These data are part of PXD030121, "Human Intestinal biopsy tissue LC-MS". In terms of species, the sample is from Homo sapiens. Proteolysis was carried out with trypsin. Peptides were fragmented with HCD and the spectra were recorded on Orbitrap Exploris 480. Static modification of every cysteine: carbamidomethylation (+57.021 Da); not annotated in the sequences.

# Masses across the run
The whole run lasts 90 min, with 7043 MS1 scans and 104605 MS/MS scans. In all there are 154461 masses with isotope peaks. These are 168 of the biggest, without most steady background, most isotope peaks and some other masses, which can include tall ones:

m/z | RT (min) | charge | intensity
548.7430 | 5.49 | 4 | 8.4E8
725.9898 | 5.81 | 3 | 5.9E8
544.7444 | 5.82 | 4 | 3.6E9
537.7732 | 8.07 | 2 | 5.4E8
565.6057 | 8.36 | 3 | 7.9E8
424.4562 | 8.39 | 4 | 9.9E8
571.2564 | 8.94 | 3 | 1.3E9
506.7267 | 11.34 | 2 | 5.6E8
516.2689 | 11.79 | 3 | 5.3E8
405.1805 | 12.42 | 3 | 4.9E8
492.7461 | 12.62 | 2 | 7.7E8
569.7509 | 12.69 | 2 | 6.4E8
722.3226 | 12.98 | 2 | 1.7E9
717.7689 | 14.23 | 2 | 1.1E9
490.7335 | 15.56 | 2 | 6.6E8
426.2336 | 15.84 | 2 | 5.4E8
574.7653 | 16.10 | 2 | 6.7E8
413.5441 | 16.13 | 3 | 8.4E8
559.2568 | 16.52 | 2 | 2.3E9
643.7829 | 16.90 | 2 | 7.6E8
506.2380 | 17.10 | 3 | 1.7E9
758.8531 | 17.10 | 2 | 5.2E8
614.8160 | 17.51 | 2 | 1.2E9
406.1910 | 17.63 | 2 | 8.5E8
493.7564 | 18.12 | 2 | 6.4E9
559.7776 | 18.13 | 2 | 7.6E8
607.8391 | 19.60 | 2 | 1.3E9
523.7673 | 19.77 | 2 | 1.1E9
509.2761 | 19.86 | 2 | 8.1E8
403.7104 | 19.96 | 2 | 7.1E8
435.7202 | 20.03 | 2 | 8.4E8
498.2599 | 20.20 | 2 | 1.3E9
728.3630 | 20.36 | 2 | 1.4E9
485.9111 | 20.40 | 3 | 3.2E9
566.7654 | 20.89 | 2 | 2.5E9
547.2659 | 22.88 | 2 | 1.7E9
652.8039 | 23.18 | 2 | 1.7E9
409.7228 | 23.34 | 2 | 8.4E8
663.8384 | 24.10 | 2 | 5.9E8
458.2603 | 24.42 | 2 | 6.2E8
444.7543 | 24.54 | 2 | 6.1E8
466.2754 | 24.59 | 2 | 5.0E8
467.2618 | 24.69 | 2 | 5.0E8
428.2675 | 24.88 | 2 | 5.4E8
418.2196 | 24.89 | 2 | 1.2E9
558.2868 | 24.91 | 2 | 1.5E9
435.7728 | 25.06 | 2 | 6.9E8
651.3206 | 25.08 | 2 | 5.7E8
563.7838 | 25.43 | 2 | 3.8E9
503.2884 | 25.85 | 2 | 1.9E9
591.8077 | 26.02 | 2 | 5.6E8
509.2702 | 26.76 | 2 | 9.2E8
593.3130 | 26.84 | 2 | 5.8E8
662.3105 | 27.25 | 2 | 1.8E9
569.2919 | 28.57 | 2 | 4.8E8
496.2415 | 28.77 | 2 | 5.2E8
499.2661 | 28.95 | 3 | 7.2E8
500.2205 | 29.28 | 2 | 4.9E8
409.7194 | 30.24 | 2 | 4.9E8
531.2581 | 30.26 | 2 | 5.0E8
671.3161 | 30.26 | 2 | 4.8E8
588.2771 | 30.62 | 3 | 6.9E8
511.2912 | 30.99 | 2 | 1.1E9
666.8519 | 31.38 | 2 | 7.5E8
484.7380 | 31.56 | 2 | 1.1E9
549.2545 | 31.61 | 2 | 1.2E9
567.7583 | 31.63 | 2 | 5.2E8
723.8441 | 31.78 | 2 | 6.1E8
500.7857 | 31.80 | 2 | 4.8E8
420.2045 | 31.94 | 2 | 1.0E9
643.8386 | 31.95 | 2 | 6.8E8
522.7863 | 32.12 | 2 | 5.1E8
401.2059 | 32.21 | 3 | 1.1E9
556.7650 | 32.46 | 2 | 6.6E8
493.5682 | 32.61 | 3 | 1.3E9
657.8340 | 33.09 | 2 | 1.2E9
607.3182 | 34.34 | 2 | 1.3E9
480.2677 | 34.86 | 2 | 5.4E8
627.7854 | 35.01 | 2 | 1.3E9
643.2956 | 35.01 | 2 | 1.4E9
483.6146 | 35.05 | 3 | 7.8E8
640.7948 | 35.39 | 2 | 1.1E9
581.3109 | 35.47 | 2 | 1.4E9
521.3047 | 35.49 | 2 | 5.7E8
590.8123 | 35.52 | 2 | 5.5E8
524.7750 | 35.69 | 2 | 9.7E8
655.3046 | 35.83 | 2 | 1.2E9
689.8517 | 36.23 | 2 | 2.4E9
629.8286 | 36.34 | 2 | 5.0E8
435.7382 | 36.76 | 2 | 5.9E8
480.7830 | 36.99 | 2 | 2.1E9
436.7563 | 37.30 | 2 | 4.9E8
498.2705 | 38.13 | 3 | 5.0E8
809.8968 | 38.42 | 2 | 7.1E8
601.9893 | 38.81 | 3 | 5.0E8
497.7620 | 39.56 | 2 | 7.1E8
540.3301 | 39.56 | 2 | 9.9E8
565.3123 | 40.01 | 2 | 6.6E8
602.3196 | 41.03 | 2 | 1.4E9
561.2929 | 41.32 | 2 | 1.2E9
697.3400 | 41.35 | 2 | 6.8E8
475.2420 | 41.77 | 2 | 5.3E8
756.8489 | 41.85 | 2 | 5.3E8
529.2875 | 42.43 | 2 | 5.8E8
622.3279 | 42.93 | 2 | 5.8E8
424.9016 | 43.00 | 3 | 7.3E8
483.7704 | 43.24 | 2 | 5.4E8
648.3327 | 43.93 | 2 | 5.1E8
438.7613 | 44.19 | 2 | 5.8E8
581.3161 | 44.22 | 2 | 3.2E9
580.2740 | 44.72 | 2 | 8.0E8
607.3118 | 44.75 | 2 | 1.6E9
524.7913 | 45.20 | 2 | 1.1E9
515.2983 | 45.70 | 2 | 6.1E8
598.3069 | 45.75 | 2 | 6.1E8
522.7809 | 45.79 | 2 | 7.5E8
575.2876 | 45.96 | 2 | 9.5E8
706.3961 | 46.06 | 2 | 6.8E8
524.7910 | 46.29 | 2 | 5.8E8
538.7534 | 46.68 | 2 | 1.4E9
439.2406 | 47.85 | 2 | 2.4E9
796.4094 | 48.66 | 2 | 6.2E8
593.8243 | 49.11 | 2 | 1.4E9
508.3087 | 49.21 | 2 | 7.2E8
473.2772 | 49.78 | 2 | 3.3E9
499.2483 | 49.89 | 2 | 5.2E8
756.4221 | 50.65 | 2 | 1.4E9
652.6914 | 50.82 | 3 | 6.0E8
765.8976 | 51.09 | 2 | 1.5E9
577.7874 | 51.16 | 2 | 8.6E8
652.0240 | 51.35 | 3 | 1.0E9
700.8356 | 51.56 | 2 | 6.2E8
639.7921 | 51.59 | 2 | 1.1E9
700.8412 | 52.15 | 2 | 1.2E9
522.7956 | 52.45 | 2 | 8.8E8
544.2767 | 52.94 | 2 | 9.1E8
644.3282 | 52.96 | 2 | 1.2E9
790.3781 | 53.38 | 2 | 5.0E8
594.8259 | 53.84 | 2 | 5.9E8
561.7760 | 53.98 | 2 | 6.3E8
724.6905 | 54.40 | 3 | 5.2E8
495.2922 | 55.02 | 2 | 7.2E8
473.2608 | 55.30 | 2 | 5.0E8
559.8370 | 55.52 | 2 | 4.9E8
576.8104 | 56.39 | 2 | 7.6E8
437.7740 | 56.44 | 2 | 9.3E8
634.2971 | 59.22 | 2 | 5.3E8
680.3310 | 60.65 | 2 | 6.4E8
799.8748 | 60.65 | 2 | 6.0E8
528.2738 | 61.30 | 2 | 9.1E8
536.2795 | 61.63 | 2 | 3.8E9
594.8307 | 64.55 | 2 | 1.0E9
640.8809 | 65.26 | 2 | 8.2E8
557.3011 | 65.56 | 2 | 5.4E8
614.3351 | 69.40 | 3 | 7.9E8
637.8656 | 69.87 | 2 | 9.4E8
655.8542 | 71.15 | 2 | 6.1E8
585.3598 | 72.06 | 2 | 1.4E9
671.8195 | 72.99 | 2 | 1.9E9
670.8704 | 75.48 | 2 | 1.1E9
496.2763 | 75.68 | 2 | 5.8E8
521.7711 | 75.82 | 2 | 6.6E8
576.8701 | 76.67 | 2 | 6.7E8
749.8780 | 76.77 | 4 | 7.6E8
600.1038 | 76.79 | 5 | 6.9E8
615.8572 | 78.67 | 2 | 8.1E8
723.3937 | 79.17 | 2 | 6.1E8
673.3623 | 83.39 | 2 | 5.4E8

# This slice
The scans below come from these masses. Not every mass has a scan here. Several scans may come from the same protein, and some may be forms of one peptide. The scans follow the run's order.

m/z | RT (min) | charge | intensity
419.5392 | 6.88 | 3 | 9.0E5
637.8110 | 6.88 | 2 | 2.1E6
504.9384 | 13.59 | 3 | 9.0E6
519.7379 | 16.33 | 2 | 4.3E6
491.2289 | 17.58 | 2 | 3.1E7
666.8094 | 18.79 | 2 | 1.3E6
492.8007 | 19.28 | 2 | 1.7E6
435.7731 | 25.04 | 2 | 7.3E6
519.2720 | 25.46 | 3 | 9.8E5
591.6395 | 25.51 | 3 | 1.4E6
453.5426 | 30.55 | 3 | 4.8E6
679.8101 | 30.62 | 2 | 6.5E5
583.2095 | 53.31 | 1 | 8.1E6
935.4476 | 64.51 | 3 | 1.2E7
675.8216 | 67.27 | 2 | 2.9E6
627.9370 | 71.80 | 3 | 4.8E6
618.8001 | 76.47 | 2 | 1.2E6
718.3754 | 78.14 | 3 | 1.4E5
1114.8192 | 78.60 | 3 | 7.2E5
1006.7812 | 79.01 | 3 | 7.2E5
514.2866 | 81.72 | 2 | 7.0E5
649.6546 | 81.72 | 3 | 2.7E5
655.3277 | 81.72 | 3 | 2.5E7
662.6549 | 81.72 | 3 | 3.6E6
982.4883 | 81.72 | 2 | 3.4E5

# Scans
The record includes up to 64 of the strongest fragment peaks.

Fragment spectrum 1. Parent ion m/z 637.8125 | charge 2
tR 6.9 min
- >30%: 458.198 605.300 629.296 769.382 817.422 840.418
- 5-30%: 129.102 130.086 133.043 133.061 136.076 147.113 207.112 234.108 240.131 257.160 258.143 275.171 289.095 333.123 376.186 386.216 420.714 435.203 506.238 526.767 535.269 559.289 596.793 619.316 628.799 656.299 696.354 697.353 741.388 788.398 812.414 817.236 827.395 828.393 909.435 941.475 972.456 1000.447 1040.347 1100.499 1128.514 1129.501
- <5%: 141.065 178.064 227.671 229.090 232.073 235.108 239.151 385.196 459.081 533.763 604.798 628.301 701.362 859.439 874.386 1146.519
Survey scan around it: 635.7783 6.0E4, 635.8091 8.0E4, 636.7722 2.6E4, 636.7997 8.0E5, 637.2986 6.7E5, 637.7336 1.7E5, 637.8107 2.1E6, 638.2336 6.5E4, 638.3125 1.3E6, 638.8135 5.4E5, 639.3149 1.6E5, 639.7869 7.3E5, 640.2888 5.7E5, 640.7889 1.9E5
Candidates:
  RGEDPTIACQK (prob. 99%)
Annotated peaks:
  129.102 y1-H2O
  130.086 y1-NH3
  133.043 immonium C(cam)
  147.113 y1
  232.073 internal AC
  257.160 y2-H2O
  258.143 y2-NH3
  275.171 y2
  289.095 internal CQ
  376.186 b7-H2O++
  385.196 b7++
  420.714 b8++
  435.203 y3
  458.198 b4
  506.238 y4
  619.316 y5
  628.301 a6
  628.799 precursor-H2O++
  629.296 precursor-NH3++
  656.299 b6
  741.388 a7
  769.382 b7
  817.422 y7
  840.418 b8
  972.456 a9
  1000.447 b9
  1100.499 y10-H2O
  1128.514 b10

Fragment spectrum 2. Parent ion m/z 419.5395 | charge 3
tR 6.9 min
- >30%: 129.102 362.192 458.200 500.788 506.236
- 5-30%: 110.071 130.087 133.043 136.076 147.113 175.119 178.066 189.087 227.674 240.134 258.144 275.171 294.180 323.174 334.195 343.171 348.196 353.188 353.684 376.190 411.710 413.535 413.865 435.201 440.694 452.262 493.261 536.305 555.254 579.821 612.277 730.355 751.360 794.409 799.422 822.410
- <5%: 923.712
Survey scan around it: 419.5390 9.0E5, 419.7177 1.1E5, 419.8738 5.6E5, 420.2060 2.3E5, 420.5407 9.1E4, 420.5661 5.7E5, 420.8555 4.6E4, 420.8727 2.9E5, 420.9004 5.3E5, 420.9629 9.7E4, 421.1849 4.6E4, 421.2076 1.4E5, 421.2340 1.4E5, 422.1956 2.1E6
Against scan 1, the neutral mass is about 18.01 Da lighter. Recurring here: that scan's b4, y1, y2, y3 and y4. Shifted by that mass, divided by the ion's charge: that scan's b7 to 751.360, b7++ to 376.190, b8 to 822.410, b8++ to 411.710, y7 to 799.422.
Candidates:
  RGEDPT[-18.0106]IACQK (prob. 85%)
Annotated peaks:
  129.102 y1-H2O
  130.087 y1-NH3
  133.043 immonium C(cam)
  147.113 y1
  258.144 y2-NH3
  275.171 y2
  294.180 internal PT[-18.0106]I
  343.171 b3
  376.190 b7++
  411.710 b8++
  413.535 precursor-H2O+++
  413.865 precursor-NH3+++
  435.201 y3
  458.200 b4
  506.236 y4
  555.254 b5
  751.360 b7
  799.422 y7
  822.410 b8

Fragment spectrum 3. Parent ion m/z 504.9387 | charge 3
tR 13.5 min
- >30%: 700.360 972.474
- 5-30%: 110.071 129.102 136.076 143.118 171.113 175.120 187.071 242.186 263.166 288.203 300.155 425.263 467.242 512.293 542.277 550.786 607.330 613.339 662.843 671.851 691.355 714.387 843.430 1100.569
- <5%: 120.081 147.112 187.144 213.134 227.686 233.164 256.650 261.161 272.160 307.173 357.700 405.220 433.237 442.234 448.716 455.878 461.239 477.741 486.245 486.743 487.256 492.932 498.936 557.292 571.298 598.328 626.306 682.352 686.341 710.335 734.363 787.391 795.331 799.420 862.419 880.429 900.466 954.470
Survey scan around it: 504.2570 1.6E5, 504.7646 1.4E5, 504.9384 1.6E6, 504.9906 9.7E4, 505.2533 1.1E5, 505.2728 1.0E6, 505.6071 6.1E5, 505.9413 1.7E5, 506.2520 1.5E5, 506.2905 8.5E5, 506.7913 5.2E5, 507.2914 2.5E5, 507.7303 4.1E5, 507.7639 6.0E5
Candidates:
  IGEIKEETTSHLR (prob. 99%)
Annotated peaks:
  110.071 immonium H
  143.118 a2
  171.113 b2
  175.120 y1
  187.071 internal GE
  213.134 y3++
  242.186 internal IK
  256.650 y4++
  272.160 a3
  288.203 y2
  300.155 b3
  307.173 y5++
  357.700 y6++
  405.220 y10+++
  425.263 y3
  467.242 y12+++
  486.743 y8++
  498.936 precursor-H2O+++
  512.293 y4
  542.277 y9-NH3++
  550.786 y9++
  598.328 y10-H2O++
  607.330 y10++
  613.339 y5
  662.843 y11-H2O++
  671.851 y11++
  691.355 y12-H2O++
  700.360 y12++
  714.387 y6
  799.420 b7
  843.430 y7
  900.466 b8
  954.470 y8-H2O
  972.474 y8
  1100.569 y9

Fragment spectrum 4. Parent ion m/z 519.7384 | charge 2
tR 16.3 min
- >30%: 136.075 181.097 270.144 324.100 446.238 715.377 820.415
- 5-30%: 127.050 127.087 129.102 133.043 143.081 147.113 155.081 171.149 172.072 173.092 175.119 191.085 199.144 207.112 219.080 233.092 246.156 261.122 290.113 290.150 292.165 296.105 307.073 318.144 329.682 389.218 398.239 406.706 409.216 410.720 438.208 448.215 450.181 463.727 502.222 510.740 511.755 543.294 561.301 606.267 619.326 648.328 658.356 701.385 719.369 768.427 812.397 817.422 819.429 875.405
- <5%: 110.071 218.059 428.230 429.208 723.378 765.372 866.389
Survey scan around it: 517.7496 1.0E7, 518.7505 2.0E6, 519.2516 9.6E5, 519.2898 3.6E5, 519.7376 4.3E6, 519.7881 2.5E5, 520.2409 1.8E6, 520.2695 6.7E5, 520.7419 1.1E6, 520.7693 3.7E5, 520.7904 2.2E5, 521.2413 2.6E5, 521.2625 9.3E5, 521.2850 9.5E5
Candidates:
  YCGPYKPPG (prob. 99%)
Annotated peaks:
  133.043 immonium C(cam)
  136.075 immonium Y
  155.081 y2-H2O
  173.092 y2
  218.059 internal CG
  261.122 internal PY
  270.144 y3
  292.165 internal YK
  296.105 a2
  318.144 internal GPY
  324.100 b2
  329.682 y6++
  389.218 internal PYK
  398.239 y4
  438.208 y8++
  446.238 internal GPYK
  561.301 y5
  658.356 y6
  715.377 y7
  866.389 b7
  875.405 y8

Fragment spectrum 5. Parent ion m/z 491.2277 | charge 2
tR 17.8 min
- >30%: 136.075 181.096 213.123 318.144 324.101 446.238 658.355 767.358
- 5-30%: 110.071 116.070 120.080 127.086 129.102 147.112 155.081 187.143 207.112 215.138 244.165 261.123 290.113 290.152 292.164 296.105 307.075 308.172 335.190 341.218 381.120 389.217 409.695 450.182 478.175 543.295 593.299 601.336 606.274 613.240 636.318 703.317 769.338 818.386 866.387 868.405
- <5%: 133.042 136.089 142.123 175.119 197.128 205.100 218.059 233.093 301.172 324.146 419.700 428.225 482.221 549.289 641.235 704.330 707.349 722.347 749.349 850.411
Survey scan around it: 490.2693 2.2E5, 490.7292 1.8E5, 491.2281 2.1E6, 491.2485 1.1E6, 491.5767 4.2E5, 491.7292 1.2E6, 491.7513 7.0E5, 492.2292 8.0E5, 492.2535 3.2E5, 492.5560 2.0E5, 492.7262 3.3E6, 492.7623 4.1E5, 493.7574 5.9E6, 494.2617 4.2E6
Relative to scan 4, the neutral mass is about 57.02 Da lighter. Shared peaks include scan 4's b2 and b7. Moved by the same mass, divided by the ion's charge: that scan's y2 to 116.070 (y1 here), y3 to 213.123 (y2 here), y4 to 341.218 (y3 here), y6 to 601.336 (y5 here), y6++ to 301.172 (y5++ here).
Candidates:
  YCGPYKPP (prob. 99%)
Annotated peaks:
  116.070 y1
  133.042 immonium C(cam)
  136.075 immonium Y
  213.123 y2
  296.105 a2
  301.172 y5++
  318.144 internal GPY
  324.101 b2
  341.218 y3
  381.120 b3
  389.217 internal PYK
  409.695 y7++
  446.238 internal GPYK
  450.182 a4
  478.175 b4
  482.221 precursor-H2O++
  601.336 y5
  613.240 a5
  641.235 b5
  658.355 y6
  769.338 b6
  818.386 y7
  866.387 b7

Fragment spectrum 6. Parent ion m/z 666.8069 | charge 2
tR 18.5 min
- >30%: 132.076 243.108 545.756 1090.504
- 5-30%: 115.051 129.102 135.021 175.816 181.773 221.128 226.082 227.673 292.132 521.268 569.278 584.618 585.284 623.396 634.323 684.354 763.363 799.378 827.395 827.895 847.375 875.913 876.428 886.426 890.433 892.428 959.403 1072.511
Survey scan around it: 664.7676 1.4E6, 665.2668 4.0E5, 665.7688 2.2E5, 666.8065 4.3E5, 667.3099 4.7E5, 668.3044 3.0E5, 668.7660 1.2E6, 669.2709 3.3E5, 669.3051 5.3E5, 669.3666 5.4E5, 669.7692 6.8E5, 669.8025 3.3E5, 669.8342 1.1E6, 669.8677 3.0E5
Candidates:
  NQPTEEKVDCI (prob. 99%)
Annotated peaks:
  226.082 b2-NH3
  243.108 b2
  292.132 y2
  545.756 y9++
  585.284 internal PTEEK
  634.323 y5
  684.354 internal PTEEKV
  763.363 y6
  827.395 b7
  1090.504 y9

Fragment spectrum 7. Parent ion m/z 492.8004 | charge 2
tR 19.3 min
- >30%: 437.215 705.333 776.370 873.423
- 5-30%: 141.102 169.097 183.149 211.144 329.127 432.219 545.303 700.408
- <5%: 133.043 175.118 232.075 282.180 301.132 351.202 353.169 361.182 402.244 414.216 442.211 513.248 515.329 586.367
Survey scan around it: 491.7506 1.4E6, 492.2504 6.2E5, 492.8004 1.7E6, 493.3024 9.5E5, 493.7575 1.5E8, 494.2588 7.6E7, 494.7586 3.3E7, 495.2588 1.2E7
Candidates:
  [+43.0058]-IKNAIGVAR (prob. 30%)
  IK[+43.0058]NAIGVAR (prob. 10%)
Annotated peaks, assuming the first:
  175.118 y1
  402.244 y4
  515.329 y5
  586.367 y6
  700.408 y7

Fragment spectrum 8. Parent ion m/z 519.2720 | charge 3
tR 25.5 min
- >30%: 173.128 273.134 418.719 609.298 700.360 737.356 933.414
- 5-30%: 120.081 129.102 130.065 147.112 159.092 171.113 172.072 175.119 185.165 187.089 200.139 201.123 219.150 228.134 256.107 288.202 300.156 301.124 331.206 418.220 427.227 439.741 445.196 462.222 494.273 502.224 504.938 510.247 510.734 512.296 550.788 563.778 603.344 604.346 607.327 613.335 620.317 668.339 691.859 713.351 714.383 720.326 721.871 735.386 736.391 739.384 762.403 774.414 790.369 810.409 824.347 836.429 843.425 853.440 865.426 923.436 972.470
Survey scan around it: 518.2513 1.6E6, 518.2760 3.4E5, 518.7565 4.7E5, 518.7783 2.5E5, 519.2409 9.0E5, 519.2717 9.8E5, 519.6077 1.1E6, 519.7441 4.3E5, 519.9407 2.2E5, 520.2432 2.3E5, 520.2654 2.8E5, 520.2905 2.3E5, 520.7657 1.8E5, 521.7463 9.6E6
Candidates:
  [+43.0058]-IGEIKEETTSHLR (prob. 35%)
  IGEIK[+43.0058]EETTSHLR (prob. 20%)
Annotated peaks, assuming the first:
  129.102 a1
  175.119 y1
  288.202 y2
  512.296 y4
  550.788 y9++
  607.327 y10++
  613.335 y5
  691.859 y12-NH3++
  700.360 y12++
  714.383 y6
  843.425 y7
  972.470 y8

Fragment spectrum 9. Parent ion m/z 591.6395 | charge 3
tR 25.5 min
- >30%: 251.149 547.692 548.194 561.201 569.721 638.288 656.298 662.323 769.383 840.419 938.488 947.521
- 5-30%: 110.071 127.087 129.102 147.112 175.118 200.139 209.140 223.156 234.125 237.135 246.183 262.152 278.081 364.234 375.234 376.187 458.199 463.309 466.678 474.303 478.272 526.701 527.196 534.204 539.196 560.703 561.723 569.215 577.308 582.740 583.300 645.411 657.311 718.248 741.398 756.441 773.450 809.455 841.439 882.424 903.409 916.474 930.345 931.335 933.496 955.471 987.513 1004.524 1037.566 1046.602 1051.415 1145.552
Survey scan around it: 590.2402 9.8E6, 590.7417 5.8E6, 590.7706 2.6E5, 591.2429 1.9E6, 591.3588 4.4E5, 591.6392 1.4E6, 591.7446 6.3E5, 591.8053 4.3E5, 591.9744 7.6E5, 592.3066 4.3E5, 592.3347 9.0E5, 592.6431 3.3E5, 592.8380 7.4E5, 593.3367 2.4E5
Relative to scan 1, the neutral mass is about 498.29 Da heavier. Shared peaks include scan 1's b4, b6, b7 and b8. Moved by the same mass: that scan's y1 to 645.411 (y5 here), y2 to 773.450 (y6 here), y3 to 933.496 (y7 here), y4 to 1004.524 (y8 here).
Candidates:
  RGEDPTIACQK[+43.0058]VISR (prob. 90%)
Annotated peaks:
  175.118 y1
  262.152 y2
  375.234 y3
  376.187 b7-H2O++
  458.199 b4
  474.303 y4
  638.288 b6-H2O
  645.411 y5
  656.298 b6
  756.441 y6-NH3
  769.383 b7
  773.450 y6
  840.419 b8
  916.474 y7-NH3
  933.496 y7
  987.513 y8-NH3
  1004.524 y8

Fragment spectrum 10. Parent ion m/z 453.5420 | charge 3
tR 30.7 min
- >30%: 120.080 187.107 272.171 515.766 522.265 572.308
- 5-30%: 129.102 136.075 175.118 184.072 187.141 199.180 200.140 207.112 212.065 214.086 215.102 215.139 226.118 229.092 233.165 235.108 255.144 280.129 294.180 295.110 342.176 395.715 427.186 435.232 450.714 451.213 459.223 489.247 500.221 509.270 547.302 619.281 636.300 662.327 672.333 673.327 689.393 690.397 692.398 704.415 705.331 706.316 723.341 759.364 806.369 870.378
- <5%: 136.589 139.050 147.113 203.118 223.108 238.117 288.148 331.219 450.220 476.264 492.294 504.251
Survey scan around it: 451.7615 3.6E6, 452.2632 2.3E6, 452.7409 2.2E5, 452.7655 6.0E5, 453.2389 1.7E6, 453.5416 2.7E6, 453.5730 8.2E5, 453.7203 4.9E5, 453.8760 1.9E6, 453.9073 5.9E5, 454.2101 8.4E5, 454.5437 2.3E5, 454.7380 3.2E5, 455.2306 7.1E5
Candidates:
  NNIFM[+15.9949]SNSYPR (prob. 99%)
Annotated peaks:
  120.080 immonium F
  136.075 immonium Y
  136.589 y2++
  175.118 y1
  212.065 b2-NH3
  229.092 b2
  255.144 y2-NH3
  272.171 y2
  295.110 internal FM[+15.9949]
  342.176 b3
  435.232 y3
  489.247 b4
  500.221 y8-H2O++
  504.251 y4-H2O
  522.265 y4
  619.281 y5-NH3
  705.331 y6-H2O
  706.316 y6-NH3
  723.341 y6
  870.378 y7

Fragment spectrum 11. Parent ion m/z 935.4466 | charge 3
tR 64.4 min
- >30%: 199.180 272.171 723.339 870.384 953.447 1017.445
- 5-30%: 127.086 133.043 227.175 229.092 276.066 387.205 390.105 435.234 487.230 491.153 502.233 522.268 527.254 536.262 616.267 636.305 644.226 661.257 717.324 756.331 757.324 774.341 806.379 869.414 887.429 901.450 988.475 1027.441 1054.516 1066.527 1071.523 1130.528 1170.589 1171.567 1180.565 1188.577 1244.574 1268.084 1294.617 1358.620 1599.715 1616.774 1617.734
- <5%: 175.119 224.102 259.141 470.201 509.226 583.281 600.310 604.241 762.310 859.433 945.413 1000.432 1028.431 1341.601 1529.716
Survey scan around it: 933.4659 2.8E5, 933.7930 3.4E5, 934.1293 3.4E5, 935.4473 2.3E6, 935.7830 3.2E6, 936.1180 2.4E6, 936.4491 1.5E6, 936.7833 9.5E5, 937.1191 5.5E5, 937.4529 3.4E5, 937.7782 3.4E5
Against scan 10, this peptide measures about 1445.71 Da heavier. Shared peaks include that scan's y1, y2, y3, y4, y6 and y7.
Candidates:
  IICDNTGITTVSK[+43.0058]NNIFM[+15.9949]SNSYPR (prob. 90%)
Annotated peaks:
  133.043 immonium C(cam)
  175.119 y1
  199.180 a2
  227.175 b2
  229.092 internal NN
  259.141 internal SK[+43.0058]
  272.171 y2
  276.066 internal CD
  387.205 b3
  390.105 internal CDN
  435.234 y3
  491.153 internal CDNT
  502.233 b4
  509.226 y8++
  522.268 y4
  636.305 y5
  717.324 b6
  723.339 y6
  756.331 b7-H2O
  757.324 b7-NH3
  774.341 b7
  806.379 y7-CH4SO
  859.433 a8
  869.414 b8-H2O
  870.384 y7
  887.429 b8
  953.447 y8-CH4SO
  988.475 b9
  1017.445 y8
  1066.527 y9-CH4SO
  1130.528 y9
  1170.589 b11-H2O
  1171.567 b11-NH3
  1180.565 y10-CH4SO
  1244.574 y10
  1294.617 y11-CH4SO
  1358.620 y11
  1529.716 y12
  1599.715 y13-NH3

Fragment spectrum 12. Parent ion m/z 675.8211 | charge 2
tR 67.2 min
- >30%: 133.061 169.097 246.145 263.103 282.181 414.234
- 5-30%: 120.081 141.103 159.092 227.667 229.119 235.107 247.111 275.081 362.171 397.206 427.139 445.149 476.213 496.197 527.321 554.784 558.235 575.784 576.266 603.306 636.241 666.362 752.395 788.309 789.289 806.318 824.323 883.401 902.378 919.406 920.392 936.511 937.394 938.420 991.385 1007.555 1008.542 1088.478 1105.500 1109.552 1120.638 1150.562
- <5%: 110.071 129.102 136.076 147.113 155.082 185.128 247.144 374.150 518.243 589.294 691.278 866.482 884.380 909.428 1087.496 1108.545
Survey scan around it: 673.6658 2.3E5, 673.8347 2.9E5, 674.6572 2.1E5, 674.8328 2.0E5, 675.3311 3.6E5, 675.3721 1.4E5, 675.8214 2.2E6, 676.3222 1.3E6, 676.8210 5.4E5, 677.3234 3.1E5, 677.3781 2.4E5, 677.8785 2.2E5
Candidates:
  DFVNCSTLPALN (prob. 99%)
Annotated peaks:
  120.081 immonium F
  133.061 y1
  141.103 internal PA-CO
  169.097 internal PA
  185.128 internal AL
  229.119 y2-NH3
  235.107 a2
  246.145 y2
  247.144 internal FV
  263.103 b2
  275.081 internal NC
  282.181 internal LPA
  362.171 b3
  374.150 internal VNC
  397.206 y4-NH3
  414.234 y4
  476.213 b4
  527.321 y5
  636.241 b5
  806.318 b7-H2O
  824.323 b7
  919.406 b8-H2O
  920.392 b8-NH3
  1087.496 b10-H2O
  1088.478 b10-NH3
  1105.500 b10

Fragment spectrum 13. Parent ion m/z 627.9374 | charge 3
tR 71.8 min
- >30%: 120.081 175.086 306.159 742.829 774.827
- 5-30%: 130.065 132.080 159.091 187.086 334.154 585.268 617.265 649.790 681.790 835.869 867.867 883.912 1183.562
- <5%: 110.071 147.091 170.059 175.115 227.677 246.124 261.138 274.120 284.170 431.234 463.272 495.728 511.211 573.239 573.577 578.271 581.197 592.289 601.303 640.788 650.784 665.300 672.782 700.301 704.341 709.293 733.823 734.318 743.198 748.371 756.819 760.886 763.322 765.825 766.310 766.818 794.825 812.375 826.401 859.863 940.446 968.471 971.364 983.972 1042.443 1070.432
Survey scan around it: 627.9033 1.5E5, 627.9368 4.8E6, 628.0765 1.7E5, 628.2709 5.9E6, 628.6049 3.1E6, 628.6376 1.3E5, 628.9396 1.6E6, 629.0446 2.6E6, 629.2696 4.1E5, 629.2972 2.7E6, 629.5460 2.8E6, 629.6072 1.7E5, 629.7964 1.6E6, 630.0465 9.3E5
Candidates:
  FWWENEGVFSM[+15.9949]QQR, carrying a sodium ion in place of a proton (+21.982 Da) at an undetermined site (prob. 90%)
Annotated peaks:
  120.081 immonium F
  159.091 immonium W
  306.159 a2
  334.154 b2
  431.234 y3
  578.271 y4
  581.197 internal WENE[+21.9819]
  585.268 y10-CH4SO++
  601.303 y5-CH4SO
  617.265 y10++
  649.790 y11-CH4SO++
  665.300 y5
  672.782 y11-H2O++
  681.790 y11++
  742.829 y12-CH4SO++
  748.371 y6-CH4SO
  763.322 b5
  765.825 y12-H2O++
  766.310 y12-NH3++
  766.818 y12-NH3++ isotope
  774.827 y12++
  812.375 y6
  835.869 y13-CH4SO++
  867.867 y13++
  968.471 y8
  971.364 b7
  1042.443 a8
  1070.432 b8

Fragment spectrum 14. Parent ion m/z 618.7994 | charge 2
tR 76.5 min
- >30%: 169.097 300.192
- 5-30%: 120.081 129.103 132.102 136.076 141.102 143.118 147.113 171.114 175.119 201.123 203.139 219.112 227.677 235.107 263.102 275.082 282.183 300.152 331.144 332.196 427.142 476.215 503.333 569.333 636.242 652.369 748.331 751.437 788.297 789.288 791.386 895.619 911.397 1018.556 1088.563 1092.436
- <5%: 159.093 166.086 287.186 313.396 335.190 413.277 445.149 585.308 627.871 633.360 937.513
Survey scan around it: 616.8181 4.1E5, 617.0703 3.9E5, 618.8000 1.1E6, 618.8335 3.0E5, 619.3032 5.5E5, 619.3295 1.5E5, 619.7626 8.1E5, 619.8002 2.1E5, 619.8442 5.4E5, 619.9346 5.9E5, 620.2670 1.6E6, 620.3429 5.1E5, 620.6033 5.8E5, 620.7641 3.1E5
Relative to scan 12, the neutral mass is about 114.04 Da lighter. Shared peaks include scan 12's b2, b4 and b5. Shifted by that mass: that scan's y2 to 132.102 (y1 here), y4 to 300.192 (y3 here), y5 to 413.277 (y4 here).
Candidates:
  DFVNCSTLPAL (prob. 99%)
Annotated peaks:
  120.081 immonium F
  132.102 y1
  203.139 y2
  235.107 a2
  263.102 b2
  282.183 y3-H2O
  300.192 y3
  413.277 y4
  476.215 b4
  636.242 b5

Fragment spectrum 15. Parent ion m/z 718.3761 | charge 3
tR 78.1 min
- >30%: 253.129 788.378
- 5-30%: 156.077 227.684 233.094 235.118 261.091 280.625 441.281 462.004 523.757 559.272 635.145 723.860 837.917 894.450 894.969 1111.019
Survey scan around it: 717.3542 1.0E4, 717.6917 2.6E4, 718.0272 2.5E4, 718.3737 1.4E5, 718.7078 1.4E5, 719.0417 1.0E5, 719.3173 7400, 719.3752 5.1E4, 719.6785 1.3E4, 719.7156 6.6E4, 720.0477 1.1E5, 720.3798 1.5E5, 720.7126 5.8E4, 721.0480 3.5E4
Candidates:
  MEIVDHALHALTDEVIIPH (prob. 99%)
Annotated peaks:
  156.077 y1
  233.094 a2
  235.118 y2-H2O
  253.129 y2
  261.091 b2
  523.757 b9++
  559.272 b10++
  723.860 b13++
  788.378 b14++
  837.917 b15++
  894.450 b16++

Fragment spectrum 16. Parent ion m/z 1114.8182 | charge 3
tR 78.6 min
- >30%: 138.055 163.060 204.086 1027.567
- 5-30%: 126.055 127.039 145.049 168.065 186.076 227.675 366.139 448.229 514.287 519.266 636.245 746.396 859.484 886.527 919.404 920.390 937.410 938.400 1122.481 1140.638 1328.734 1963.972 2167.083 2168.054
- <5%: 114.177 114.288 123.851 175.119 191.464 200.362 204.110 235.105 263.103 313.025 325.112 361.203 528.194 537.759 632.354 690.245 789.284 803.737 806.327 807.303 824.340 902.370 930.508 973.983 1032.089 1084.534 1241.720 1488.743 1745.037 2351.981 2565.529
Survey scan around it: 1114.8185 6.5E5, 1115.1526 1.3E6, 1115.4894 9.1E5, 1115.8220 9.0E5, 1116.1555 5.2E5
Candidates:
  DFVN[+1378.4757]CSTLPALNLASWR (prob. 90%)
Annotated peaks:
  138.055 HexNAc fragment
  168.065 HexNAc-2H2O
  175.119 y1
  186.076 HexNAc-H2O
  204.086 HexNAc
  235.105 a2
  263.103 b2
  361.203 y2
  366.139 HexHexNAc
  448.229 y3
  514.287 y9++
  519.266 y4
  528.194 Hex2HexNAc
  632.354 y5
  636.245 b5
  746.396 y6
  806.327 b7-H2O
  807.303 b7-NH3
  824.340 b7
  859.484 y7
  919.404 b8-H2O
  920.390 b8-NH3
  930.508 y8
  937.410 b8
  1027.567 y9
  1140.638 y10
  1241.720 y11
  1328.734 y12
  1488.743 y13
  1963.972 Y0
  2167.083 Y1

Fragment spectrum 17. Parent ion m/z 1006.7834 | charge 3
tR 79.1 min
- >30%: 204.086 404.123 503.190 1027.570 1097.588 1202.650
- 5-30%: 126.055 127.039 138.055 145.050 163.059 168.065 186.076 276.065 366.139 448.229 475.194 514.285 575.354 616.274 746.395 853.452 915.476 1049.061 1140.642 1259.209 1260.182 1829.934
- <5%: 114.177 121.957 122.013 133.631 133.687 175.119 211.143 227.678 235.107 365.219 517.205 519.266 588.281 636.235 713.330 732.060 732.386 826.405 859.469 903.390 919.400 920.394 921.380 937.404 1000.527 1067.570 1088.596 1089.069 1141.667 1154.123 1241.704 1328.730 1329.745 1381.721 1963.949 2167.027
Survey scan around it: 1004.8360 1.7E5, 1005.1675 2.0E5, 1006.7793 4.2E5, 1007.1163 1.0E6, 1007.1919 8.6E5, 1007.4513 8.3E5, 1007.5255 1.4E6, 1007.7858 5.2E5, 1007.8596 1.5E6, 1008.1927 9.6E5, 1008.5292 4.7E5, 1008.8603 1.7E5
Candidates:
  DFVN[+1054.3700]CSTLPALNLASWR (prob. 90%)
Annotated peaks:
  138.055 HexNAc fragment
  168.065 HexNAc-2H2O
  175.119 y1
  186.076 HexNAc-H2O
  204.086 HexNAc
  235.107 a2
  366.139 HexHexNAc
  448.229 y3
  514.285 y9++
  519.266 y4
  636.235 b5
  746.395 y6
  859.469 y7
  919.400 b8-H2O
  920.394 b8-NH3
  937.404 b8
  1027.570 y9
  1140.642 y10
  1241.704 y11
  1328.730 y12
  1963.949 Y0
  2167.027 Y1

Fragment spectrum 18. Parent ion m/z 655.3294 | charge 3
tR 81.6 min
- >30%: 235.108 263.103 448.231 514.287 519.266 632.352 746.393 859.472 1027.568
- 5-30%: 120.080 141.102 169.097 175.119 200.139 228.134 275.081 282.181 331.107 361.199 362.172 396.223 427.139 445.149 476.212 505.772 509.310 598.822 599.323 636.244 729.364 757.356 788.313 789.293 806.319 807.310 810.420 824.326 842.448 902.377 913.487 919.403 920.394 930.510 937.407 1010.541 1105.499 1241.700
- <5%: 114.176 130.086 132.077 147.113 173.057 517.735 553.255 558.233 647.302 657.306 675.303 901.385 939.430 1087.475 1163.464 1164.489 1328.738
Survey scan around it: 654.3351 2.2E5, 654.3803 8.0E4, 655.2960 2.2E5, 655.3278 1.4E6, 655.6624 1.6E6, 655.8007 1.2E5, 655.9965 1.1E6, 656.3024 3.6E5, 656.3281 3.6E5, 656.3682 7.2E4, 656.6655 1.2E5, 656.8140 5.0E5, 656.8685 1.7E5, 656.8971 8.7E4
Relative to scan 12, the neutral mass is about 613.34 Da heavier. The peaks in common include that scan's b2, b3, b4, b5, b7 and b10. Moved by the same mass: scan 12's y1 to 746.393 (y6 here), y2 to 859.472 (y7 here), y4 to 1027.568 (y9 here).
Candidates:
  DFVNCSTLPALNLASWR (prob. 99%)
Annotated peaks:
  120.080 immonium F
  141.102 internal PA-CO
  169.097 internal PA
  175.119 y1
  200.139 internal LN-CO
  228.134 internal LN
  235.108 a2
  263.103 b2
  275.081 internal NC
  282.181 internal LPA
  361.199 y2
  362.172 b3
  396.223 internal PALN
  448.231 y3
  476.212 b4
  505.772 y9-NH3++
  509.310 internal PALNL
  514.287 y9++
  519.266 y4
  632.352 y5
  636.244 b5
  729.364 y6-NH3
  746.393 y6
  806.319 b7-H2O
  824.326 b7
  842.448 y7-NH3
  859.472 y7
  913.487 y8-NH3
  919.403 b8-H2O
  930.510 y8
  937.407 b8
  1010.541 y9-NH3
  1027.568 y9
  1105.499 b10
  1241.700 y11
  1328.738 y12

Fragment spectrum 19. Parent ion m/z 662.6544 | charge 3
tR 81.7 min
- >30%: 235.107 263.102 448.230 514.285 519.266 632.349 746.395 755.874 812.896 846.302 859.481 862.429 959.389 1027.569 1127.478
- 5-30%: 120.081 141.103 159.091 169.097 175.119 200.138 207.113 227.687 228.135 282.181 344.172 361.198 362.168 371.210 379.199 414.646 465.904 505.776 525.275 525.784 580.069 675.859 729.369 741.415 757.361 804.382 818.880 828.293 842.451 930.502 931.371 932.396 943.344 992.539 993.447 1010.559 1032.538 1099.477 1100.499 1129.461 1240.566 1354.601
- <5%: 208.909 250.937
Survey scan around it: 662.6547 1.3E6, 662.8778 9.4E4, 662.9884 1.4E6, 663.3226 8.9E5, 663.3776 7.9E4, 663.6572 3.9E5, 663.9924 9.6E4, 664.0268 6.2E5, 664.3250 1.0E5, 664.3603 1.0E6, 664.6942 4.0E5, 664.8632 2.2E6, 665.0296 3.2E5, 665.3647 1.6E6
Candidates: no peptide assigned

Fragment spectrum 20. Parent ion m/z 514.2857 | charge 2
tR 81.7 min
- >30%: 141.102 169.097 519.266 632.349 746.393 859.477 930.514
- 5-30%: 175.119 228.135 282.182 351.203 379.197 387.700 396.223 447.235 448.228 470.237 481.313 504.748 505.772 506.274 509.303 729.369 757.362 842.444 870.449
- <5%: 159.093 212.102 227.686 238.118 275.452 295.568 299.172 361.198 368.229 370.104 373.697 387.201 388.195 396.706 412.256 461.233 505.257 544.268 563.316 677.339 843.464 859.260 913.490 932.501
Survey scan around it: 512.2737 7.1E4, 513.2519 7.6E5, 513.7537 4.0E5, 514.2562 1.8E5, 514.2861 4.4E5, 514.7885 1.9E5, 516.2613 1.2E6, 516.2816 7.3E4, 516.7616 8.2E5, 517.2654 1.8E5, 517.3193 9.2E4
Against scan 18, this peptide measures about 936.41 Da lighter. The two peak together, so the shorter may have broken off the longer in the ion source. Shared peaks include scan 18's y1, y2, y3, y4, y5, y6, y7 and y8.
Candidates:
  PALNLASWR (prob. 99%)
Annotated peaks:
  141.102 a2
  159.093 immonium W
  169.097 b2
  175.119 y1
  228.135 internal LN
  282.182 b3
  299.172 internal ALN
  361.198 y2
  368.229 a4
  373.697 y6++
  379.197 b4-NH3
  396.223 b4
  412.256 internal ALNL
  448.228 y3
  481.313 a5
  505.772 precursor-NH3++
  506.274 precursor-NH3++ isotope
  509.303 b5
  519.266 y4
  563.316 b6-NH3
  632.349 y5
  729.369 y6-NH3
  746.393 y6
  842.444 y7-NH3
  859.477 y7
  913.490 y8-NH3
  930.514 y8

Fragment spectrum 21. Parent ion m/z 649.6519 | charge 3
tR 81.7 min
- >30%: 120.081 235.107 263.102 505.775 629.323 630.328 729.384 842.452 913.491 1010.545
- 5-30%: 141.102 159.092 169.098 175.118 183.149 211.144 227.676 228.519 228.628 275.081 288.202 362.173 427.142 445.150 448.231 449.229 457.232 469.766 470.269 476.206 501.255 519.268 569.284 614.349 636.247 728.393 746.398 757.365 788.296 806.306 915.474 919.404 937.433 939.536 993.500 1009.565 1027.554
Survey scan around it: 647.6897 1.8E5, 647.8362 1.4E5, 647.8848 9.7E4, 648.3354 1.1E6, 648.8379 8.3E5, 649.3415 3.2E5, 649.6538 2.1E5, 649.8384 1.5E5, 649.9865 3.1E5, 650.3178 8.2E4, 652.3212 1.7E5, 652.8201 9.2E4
Candidates: no peptide assigned

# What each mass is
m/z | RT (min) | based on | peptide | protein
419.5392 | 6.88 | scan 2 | RGEDPT[-18.0106]IACQK | AGA
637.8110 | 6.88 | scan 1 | RGEDPTIACQK | AGA
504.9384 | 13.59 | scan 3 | IGEIKEETTSHLR | a variant or close relative of KNG1
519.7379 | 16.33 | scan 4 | YCGPYKPPG | AGA
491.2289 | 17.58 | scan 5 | YCGPYKPP | AGA
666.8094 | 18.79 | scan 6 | NQPTEEKVDCI | AGA
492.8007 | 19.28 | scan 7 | [+43.0058]-IKNAIGVAR (only a guess) | AGA, if the peptide is right
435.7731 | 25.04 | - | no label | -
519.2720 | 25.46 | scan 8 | [+43.0058]-IGEIKEETTSHLR (only a guess) | a variant or close relative of KNG1, if the peptide is right
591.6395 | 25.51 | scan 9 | RGEDPTIACQK[+43.0058]VISR | AGA
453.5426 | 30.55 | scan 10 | NNIFM[+15.9949]SNSYPR | MPO
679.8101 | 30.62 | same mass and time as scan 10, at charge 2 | NNIFM[+15.9949]SNSYPR | MPO
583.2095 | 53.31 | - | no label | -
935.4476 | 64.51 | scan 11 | IICDNTGITTVSK[+43.0058]NNIFM[+15.9949]SNSYPR | MPO
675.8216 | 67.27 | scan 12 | DFVNCSTLPALN | MPO
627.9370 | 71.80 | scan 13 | FWWENEGVFSM[+15.9949]QQR and a sodium ion in place of a proton (+21.982 Da), position not fixed by the fragments | MPO
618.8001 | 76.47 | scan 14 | DFVNCSTLPAL | MPO
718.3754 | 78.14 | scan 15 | MEIVDHALHALTDEVIIPH | CTNND1
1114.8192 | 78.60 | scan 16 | DFVN[+1378.4757]CSTLPALNLASWR | MPO
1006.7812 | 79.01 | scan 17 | DFVN[+1054.3700]CSTLPALNLASWR | MPO
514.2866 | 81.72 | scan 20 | PALNLASWR | MPO
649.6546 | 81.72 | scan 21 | no label | -
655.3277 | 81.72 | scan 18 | DFVNCSTLPALNLASWR | MPO
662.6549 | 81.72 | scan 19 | no label | -
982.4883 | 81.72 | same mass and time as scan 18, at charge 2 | DFVNCSTLPALNLASWR | MPO

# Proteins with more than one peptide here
- Scans 1, 2, 4, 5, 6 and 9: 5 peptides of N(4)-(beta-N-acetylglucosaminyl)-L-asparaginase (AGA, P20933). These scans cover residues 178-186, 278-292 and 336-346 of its 346 residues. Scan 7 may belong here too.
- Scans 10, 11, 12, 13, 14, 16, 17, 18 and 20: 7 peptides of Myeloperoxidase (MPO, P05164). These scans cover residues 678-691 and 702-742 of its 745 residues.